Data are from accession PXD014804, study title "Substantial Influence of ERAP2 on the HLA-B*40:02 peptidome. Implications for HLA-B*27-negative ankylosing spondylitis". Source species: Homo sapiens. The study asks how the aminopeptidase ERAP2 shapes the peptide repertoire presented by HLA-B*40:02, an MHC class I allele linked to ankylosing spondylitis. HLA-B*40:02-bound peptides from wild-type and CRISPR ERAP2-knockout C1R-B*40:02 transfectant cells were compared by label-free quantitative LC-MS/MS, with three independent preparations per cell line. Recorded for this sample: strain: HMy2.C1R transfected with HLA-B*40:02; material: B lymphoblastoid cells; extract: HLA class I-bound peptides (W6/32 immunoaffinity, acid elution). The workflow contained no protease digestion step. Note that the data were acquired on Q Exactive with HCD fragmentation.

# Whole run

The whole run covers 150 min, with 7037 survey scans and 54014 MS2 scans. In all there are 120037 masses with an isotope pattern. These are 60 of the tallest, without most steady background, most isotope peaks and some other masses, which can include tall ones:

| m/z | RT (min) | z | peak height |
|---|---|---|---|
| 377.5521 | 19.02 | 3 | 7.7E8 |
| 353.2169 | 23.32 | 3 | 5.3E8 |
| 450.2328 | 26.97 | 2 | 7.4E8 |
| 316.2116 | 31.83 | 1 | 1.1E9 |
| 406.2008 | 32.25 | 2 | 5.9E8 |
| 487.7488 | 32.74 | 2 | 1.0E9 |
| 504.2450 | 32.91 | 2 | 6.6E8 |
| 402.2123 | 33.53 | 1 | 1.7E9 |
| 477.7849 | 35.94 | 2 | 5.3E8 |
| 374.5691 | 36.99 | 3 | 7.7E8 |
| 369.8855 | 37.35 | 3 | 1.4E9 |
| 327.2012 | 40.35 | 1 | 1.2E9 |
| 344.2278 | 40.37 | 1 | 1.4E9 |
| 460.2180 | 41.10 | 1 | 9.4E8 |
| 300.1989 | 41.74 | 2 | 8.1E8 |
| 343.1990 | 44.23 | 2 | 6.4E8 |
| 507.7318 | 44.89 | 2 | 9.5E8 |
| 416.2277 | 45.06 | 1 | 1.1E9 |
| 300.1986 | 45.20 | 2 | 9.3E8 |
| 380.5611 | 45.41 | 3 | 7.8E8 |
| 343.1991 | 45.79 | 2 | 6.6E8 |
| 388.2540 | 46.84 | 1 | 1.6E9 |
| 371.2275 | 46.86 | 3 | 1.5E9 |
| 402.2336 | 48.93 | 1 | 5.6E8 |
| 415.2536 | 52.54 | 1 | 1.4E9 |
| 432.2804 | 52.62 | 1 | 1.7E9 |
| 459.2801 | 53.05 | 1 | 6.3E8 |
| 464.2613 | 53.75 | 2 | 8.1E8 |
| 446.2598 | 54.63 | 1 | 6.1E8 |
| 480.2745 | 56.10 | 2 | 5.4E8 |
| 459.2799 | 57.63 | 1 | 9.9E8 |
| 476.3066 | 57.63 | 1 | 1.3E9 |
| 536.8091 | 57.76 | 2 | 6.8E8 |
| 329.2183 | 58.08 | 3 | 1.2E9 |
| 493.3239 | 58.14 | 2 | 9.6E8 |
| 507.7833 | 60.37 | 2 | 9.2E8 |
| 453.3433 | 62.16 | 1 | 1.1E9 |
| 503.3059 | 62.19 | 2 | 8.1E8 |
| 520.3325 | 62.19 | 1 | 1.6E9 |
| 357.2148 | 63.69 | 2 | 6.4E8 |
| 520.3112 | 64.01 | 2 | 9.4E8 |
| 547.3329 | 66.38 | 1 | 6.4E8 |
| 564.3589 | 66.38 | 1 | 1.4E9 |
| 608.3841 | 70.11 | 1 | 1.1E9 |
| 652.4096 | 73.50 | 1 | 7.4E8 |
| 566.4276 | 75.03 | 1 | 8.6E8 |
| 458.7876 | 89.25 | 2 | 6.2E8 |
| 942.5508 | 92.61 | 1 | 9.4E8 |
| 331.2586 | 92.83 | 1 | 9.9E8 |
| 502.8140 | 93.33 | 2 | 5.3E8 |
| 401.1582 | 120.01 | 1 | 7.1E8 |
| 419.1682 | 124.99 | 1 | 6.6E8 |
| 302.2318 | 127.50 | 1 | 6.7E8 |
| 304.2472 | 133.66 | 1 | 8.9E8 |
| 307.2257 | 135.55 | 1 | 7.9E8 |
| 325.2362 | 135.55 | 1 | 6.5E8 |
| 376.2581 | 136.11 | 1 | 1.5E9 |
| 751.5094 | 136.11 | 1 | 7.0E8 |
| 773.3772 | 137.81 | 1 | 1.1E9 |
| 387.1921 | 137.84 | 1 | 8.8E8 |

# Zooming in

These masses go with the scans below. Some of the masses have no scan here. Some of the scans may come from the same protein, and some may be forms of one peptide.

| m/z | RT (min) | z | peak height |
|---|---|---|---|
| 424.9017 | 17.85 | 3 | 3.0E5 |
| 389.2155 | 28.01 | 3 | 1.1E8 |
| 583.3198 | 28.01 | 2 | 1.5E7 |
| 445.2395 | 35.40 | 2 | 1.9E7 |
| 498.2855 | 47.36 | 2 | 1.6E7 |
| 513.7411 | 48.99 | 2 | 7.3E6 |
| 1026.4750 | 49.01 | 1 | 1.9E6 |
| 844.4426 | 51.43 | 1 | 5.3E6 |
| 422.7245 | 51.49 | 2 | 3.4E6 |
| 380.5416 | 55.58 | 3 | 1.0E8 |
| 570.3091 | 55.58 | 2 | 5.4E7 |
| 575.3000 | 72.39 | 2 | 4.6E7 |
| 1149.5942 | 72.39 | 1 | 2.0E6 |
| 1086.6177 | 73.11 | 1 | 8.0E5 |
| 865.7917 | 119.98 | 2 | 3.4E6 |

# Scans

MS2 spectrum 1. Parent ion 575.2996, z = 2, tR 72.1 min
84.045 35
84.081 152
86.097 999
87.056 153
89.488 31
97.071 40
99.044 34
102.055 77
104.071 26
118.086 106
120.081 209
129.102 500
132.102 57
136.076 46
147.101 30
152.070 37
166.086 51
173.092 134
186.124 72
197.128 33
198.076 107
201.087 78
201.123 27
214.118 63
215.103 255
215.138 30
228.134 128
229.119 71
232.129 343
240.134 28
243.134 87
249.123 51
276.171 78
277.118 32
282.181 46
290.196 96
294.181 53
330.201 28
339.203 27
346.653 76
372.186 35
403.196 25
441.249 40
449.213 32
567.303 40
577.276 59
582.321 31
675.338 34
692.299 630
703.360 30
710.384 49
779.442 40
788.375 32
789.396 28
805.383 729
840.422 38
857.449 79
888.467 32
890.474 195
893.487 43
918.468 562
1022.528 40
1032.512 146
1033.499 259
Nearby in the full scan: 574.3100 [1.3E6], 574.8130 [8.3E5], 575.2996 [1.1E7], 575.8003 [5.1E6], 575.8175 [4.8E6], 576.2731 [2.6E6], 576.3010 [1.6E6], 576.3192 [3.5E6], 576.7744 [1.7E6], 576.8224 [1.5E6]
Putative IDs:
- REYQDLLNV, 0.99
From: Vimentin (VIM, P08670) (or a close relative)
Ions assigned:
84.045	E-H2O immonium
86.097	L/I immonium
87.056	N immonium
102.055	E immonium
118.086	y1
136.076	Y immonium
201.123	int. DL-CO
214.118	y2-H2O
215.103	y2-NH3
228.134	int. LN
229.119	int. DL
232.129	y2
346.653	b5 2+
403.196	b6 2+
449.213	b3
577.276	b4
692.299	b5
805.383	b6
890.474	a7
918.468	b7
1032.512	b8
Further peaks fit a co-eluting peptide: KENPLQFKF, charge 2, m/z 575.82; its peaks: y1 166.086, y2 294.181, b3 372.186, y3 441.249, b5 582.321, b6 710.384, y6 779.442, b7 857.449, y7 893.487, y8 1022.528

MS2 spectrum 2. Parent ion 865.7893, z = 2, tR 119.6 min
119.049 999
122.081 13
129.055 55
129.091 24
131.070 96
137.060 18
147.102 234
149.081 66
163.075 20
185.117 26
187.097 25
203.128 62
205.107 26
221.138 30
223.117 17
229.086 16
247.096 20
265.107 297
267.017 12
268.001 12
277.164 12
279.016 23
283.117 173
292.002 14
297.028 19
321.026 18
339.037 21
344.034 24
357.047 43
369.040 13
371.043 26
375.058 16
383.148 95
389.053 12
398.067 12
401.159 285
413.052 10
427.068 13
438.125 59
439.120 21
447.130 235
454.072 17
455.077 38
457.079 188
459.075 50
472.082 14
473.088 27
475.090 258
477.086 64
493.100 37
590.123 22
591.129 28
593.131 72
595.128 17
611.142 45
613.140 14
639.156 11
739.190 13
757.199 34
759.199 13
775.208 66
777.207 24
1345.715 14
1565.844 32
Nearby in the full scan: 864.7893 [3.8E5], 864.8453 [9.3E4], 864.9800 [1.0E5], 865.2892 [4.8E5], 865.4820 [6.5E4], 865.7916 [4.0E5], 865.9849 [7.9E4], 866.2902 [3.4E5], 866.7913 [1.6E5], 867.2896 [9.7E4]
Putative IDs: unassigned

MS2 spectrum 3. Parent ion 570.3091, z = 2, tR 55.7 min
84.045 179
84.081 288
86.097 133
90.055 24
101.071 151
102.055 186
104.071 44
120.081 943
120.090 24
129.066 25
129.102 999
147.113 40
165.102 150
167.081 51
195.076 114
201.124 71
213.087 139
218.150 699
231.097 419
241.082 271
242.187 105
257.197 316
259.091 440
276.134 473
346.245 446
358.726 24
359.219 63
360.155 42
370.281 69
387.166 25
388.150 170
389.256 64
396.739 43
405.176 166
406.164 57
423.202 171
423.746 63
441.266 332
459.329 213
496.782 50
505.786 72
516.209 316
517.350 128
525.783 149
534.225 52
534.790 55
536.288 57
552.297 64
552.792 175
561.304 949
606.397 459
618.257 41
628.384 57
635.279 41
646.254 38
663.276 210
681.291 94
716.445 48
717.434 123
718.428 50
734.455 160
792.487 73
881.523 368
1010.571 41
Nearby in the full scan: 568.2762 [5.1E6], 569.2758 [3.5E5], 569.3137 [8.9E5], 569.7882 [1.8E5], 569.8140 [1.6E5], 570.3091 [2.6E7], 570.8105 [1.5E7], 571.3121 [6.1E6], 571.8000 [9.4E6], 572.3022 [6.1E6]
Putative IDs:
- EEFQFIKKA, 0.99
From: Microfibrillar-associated protein 1 (MFAP1, P55081)
Ions assigned:
84.045	E-H2O immonium
84.081	K-NH3 immonium
86.097	L/I immonium
90.055	y1
101.071	Q immonium
102.055	a1
120.081	F immonium
201.124	y2-NH3
218.150	y2
231.097	a2
241.082	b2-H2O
242.187	int. IK
257.197	int. KK
259.091	b2
276.134	int. FQ
346.245	y3
359.219	y6-NH3 2+
370.281	int. IKK
387.166	int. EFQ-H2O
388.150	b3-H2O
389.256	int. FIK
405.176	int. EFQ
406.164	b3
423.202	int. FQF
441.266	y7 2+
459.329	y4
496.782	y8-H2O 2+
505.786	y8 2+
516.209	b4-H2O
517.350	int. FIKK
525.783	b8 2+
534.225	b4
536.288	int. FQFI
561.304	prec-H2O 2+
606.397	y5
663.276	b5-H2O
681.291	b5
717.434	y6-NH3
734.455	y6
881.523	y7
1010.571	y8

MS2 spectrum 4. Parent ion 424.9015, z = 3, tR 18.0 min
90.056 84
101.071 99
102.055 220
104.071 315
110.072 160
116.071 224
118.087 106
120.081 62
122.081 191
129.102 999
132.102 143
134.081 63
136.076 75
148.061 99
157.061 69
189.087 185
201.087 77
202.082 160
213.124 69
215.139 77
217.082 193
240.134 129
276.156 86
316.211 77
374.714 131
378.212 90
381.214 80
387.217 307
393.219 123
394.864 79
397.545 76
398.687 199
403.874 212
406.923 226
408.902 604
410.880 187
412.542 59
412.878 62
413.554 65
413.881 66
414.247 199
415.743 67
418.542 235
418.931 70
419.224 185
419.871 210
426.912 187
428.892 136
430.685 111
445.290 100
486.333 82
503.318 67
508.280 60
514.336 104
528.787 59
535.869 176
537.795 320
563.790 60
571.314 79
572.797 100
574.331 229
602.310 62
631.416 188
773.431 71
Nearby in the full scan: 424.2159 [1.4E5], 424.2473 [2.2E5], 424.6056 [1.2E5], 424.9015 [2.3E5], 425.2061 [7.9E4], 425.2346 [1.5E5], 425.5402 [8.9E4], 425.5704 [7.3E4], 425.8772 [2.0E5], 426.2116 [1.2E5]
Putative IDs:
- KELEAQEARKA, 0.99
From: RNA polymerase II-associated factor 1 homolog (PAF1, Q8N7H5)
Ions assigned:
90.056	y1
101.071	Q immonium
102.055	E immonium
240.134	b2-H2O
378.212	y7-H2O 2+
387.217	y7 2+
419.224	prec-NH3 3+
445.290	y4
508.280	y9 2+
563.790	y10-H2O 2+
571.314	b5
572.797	y10 2+
574.331	y5
773.431	y7

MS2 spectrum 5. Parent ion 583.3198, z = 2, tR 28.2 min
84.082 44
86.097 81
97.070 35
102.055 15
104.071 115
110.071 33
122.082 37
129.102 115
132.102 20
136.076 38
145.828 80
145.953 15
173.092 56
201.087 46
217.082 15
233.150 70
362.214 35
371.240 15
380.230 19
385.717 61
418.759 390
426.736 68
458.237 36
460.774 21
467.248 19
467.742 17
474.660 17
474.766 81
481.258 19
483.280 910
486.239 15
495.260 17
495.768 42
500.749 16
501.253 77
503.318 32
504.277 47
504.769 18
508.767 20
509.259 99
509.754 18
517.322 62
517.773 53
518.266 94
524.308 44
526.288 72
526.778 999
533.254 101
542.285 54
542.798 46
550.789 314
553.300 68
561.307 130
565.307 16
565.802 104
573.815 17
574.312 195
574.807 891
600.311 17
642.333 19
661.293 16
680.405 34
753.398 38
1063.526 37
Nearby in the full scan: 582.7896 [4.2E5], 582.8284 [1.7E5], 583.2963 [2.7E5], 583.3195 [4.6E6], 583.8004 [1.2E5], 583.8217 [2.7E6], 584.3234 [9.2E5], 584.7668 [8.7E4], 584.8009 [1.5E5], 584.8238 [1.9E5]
Putative IDs:
- AEERRKYTL, 0.99
From: Microfibrillar-associated protein 1 (MFAP1, P55081)
Ions assigned:
84.082	K-NH3 immonium
86.097	L/I immonium
102.055	E immonium
132.102	y1
136.076	Y immonium
173.092	a2
201.087	b2
233.150	y2
385.717	b6 2+
418.759	y6 2+
467.248	b7 2+
474.766	y7-NH3 2+
483.280	y7 2+
508.767	b8-H2O 2+
509.259	b8-NH3 2+
517.773	b8 2+
524.308	y4
574.312	prec-H2O 2+
574.807	prec-NH3 2+
642.333	b5
680.405	y5
753.398	b6-NH3

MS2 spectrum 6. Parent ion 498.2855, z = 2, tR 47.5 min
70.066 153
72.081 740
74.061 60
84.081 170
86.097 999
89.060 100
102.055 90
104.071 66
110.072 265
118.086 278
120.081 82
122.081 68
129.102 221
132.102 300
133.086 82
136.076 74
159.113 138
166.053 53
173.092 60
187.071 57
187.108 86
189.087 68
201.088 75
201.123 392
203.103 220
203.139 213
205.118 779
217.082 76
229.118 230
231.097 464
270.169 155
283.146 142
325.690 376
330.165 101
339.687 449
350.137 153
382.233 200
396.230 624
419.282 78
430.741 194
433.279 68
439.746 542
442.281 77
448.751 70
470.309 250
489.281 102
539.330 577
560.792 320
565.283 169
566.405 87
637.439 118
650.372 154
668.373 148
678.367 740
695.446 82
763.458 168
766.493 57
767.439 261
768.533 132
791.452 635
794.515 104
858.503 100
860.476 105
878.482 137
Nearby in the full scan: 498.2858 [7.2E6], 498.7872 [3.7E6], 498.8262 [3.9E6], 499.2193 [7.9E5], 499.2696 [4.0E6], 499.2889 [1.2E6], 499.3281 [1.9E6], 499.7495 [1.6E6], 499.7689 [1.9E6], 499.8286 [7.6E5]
Putative IDs:
- HERAAILSV, 0.99
From: GATOR1 complex protein NPRL3 (NPRL3, Q12980)
Ions assigned:
72.081	V immonium
86.097	L/I immonium
102.055	E immonium
110.072	H immonium
118.086	y1
187.108	y2-H2O
201.123	int. LS
205.118	y2
283.146	b5 2+
339.687	b6 2+
396.230	b7 2+
430.741	b8-H2O 2+
439.746	b8 2+
489.281	prec-H2O 2+
565.283	b5
650.372	a6
678.367	b6
763.458	a7
791.452	b7
858.503	y8
860.476	b8-H2O
878.482	b8

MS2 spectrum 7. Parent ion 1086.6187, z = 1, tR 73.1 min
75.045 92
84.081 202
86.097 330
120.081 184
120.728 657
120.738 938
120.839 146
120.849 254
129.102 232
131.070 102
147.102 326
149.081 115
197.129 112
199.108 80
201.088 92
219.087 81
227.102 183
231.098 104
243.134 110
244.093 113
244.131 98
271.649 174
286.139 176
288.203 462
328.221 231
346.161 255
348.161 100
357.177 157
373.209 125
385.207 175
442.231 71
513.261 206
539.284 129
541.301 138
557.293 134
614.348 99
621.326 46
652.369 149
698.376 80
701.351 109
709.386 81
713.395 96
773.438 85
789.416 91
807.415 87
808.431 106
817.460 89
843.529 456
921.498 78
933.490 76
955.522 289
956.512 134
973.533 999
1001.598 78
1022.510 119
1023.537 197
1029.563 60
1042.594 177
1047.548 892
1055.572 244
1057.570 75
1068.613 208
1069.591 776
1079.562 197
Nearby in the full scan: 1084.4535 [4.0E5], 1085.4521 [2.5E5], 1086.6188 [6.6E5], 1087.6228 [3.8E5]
Putative IDs:
- NEIVTLERL, 0.50
- NEIVTIERL, 0.50
From: RNA-binding protein FXR2 (FXR2, P51116) (or a close relative)
Ions assigned, assuming the first:
86.097	L/I immonium
244.093	b2
288.203	y2
357.177	b3
539.284	b5-H2O
557.293	b5
614.348	y5-NH3
652.369	b6-H2O
843.529	y7
955.522	b8
1068.613	prec-H2O
1069.591	prec-NH3

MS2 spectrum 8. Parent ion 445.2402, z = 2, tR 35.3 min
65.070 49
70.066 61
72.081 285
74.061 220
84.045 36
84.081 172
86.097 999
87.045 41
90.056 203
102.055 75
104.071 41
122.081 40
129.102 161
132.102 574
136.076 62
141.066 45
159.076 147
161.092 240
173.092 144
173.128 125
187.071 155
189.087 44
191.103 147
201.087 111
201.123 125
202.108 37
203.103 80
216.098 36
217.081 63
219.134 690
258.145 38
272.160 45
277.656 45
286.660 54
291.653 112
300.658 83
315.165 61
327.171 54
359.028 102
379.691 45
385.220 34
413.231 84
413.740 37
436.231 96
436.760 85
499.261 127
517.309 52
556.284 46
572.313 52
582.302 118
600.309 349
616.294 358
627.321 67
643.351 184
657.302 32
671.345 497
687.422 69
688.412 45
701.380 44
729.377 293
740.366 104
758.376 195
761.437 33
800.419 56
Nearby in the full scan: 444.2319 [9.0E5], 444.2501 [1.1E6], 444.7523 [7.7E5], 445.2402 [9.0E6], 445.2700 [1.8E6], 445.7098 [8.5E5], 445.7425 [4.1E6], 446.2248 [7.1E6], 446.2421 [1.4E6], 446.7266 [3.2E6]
Putative IDs:
- KEDARASL, 0.95
From: FYVE and coiled-coil domain-containing protein 1 (FYCO1, Q9BQS8)
Ions assigned:
84.045	E-H2O immonium
84.081	K-NH3 immonium
86.097	L/I immonium
102.055	E immonium
132.102	y1
141.066	int. AS-H2O
159.076	int. AS
187.071	int. DA
201.123	y2-H2O
219.134	y2
258.145	b2
272.160	y3-H2O
291.653	b5-H2O 2+
300.658	b5 2+
327.171	b6-H2O 2+
379.691	b7 2+
436.231	prec-H2O 2+
517.309	y5
572.313	a5
582.302	b5-H2O
600.309	b5
643.351	a6
671.345	b6
740.366	b7-H2O
758.376	b7

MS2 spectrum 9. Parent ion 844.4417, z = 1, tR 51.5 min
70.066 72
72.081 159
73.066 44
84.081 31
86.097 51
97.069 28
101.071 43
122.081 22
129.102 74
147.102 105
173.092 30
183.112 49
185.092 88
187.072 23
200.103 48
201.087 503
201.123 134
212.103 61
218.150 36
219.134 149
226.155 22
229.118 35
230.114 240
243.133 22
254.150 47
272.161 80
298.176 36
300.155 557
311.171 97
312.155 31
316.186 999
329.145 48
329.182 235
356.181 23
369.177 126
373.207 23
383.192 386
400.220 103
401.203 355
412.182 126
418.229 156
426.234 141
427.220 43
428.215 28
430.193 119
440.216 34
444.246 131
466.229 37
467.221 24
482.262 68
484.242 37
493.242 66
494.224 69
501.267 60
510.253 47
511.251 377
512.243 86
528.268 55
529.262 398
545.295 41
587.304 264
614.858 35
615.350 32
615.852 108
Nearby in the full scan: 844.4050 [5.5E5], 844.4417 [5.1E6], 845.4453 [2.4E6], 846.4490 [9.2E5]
Putative IDs:
- AEVTQPSL, 0.99
From: 5-hydroxymethyl-dUMP N-hydrolase (DNPH1, O43598)
Ions assigned:
70.066	P immonium
72.081	V immonium
86.097	L/I immonium
101.071	Q immonium
173.092	a2
185.092	int. PS
201.087	b2
201.123	y2-H2O
212.103	int. TQ-H2O
219.134	y2
229.118	int. EV
230.114	int. TQ
272.161	a3
298.176	y3-H2O
300.155	b3
311.171	int. VTQ-H2O
316.186	y3
329.182	int. VTQ
373.207	a4
383.192	b4-H2O
401.203	b4
426.234	y4-H2O
427.220	y4-NH3
444.246	y4
501.267	a5
511.251	b5-H2O
528.268	y5-NH3
529.262	b5
545.295	y5

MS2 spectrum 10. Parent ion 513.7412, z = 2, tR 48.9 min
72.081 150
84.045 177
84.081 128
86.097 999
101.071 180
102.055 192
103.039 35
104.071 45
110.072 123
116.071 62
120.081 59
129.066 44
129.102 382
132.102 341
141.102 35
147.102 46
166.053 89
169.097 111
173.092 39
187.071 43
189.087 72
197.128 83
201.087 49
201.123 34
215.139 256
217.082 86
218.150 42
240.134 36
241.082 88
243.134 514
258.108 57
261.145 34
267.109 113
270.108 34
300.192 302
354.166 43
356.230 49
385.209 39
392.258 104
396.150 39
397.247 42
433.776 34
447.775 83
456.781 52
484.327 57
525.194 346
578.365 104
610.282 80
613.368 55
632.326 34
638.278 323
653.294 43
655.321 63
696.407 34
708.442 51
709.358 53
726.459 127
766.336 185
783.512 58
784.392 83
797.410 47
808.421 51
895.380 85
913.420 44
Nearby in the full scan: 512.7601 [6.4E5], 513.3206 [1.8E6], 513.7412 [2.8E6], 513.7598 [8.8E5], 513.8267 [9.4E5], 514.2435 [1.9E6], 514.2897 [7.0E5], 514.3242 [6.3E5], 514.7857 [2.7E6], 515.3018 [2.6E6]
Putative IDs:
- HEEEIQEL, 0.98
From: Vimentin (VIM, P08670)
Ions assigned:
84.045	E-H2O immonium
86.097	L/I immonium
101.071	Q immonium
102.055	E immonium
110.072	H immonium
132.102	y1
243.134	y2-H2O
258.108	int. QE
261.145	y2
267.109	b2
396.150	b3
525.194	b4
610.282	a5
638.278	b5
766.336	b6
895.380	b7

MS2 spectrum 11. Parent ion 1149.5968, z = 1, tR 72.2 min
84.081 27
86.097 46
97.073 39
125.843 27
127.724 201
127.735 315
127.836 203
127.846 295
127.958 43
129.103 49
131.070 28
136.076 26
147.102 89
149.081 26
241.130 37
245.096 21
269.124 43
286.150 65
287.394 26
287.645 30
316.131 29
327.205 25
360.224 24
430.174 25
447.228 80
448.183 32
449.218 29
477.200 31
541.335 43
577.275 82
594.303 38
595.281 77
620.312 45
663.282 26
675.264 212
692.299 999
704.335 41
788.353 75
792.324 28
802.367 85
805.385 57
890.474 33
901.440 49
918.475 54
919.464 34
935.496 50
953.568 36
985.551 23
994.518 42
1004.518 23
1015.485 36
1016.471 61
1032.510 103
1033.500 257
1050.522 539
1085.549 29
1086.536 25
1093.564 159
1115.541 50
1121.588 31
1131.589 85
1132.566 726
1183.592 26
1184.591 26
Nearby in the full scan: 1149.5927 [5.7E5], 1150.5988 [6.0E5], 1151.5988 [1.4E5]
The same neutral mass as scan 1, at another charge and at about the same time. Shared peaks include scan 1's b3, b4, b5, b6, b7 and b8.
Putative IDs:
- REYQDLLNV, 0.90
From: Vimentin (VIM, P08670) (or a close relative)
Ions assigned:
86.097	L/I immonium
136.076	Y immonium
286.150	b2
327.205	y3-H2O
449.218	b3
577.275	b4
675.264	b5-NH3
692.299	b5
788.353	b6-NH3
805.385	b6
890.474	a7
901.440	b7-NH3
918.475	b7
1004.518	a8
1015.485	b8-NH3
1032.510	b8
1131.589	prec-H2O
1132.566	prec-NH3

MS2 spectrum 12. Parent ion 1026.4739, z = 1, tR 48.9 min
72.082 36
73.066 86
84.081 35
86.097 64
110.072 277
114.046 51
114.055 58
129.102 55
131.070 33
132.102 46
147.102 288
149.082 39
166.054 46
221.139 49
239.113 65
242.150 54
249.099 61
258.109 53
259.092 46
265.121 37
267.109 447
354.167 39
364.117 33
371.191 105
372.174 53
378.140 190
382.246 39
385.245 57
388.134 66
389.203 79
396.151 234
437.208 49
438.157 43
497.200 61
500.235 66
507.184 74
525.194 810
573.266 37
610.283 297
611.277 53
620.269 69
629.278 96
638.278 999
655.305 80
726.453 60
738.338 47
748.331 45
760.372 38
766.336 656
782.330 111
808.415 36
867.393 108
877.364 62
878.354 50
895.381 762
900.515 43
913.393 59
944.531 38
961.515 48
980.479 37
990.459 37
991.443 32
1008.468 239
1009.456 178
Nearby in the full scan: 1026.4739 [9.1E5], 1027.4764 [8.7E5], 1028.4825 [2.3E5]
The same neutral mass as scan 10, in a different charge state and at about the same time. Recurring here: scan 10's b2, b3, b4, b5, b6, b7 and y1.
Putative IDs:
- HEEEIQEL, 0.99
From: Vimentin (VIM, P08670)
Ions assigned:
86.097	L/I immonium
110.072	H immonium
132.102	y1
239.113	a2
242.150	int. IQ
258.109	int. QE
259.092	int. EE
267.109	b2
354.167	int. EEI-H2O
371.191	y3-H2O
372.174	int. EEI
388.134	int. EEE
389.203	y3
396.151	b3
497.200	a4
500.235	int. EEIQ
507.184	b4-H2O
525.194	b4
610.283	a5
620.269	b5-H2O
638.278	b5
738.338	a6
748.331	b6-H2O
760.372	y6
766.336	b6
877.364	b7-H2O
878.354	b7-NH3
895.381	b7
1008.468	prec-H2O
1009.456	prec-NH3

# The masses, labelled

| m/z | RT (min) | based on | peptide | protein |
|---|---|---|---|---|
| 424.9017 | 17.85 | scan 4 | KELEAQEARKA | PAF1 |
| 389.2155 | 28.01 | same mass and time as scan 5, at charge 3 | AEERRKYTL | MFAP1 |
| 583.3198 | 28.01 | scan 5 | AEERRKYTL | MFAP1 |
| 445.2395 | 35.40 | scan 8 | KEDARASL | FYCO1 |
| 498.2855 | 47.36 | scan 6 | HERAAILSV | NPRL3 |
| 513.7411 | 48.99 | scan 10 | HEEEIQEL | VIM |
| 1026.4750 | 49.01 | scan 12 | HEEEIQEL | VIM |
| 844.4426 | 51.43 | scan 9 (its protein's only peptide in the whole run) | AEVTQPSL | DNPH1 (rests on one peptide) |
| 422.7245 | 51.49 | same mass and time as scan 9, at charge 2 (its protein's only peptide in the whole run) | AEVTQPSL | DNPH1 (rests on one peptide) |
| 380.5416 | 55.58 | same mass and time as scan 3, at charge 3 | EEFQFIKKA | MFAP1 |
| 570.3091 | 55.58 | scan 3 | EEFQFIKKA | MFAP1 |
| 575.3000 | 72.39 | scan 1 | REYQDLLNV | VIM (or a close relative) |
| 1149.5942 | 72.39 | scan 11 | REYQDLLNV | VIM (or a close relative) |
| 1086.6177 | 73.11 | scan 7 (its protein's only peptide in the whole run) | NEIVTLERL (I or L uncertain) | FXR2 (or a close relative) (rests on one peptide) |
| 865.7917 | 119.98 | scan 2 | unknown | - |

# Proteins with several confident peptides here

- Scans 1, 10, 11 and 12: 2 peptides of Vimentin (VIM, P08670). These scans cover residues 238-245 and 381-389 of its 466 residues. 1 of the peptides could also come from a close relative.
- Scans 3 and 5: 2 peptides of Microfibrillar-associated protein 1 (MFAP1, P55081). These scans cover residues 58-66 and 233-241 of its 439 residues.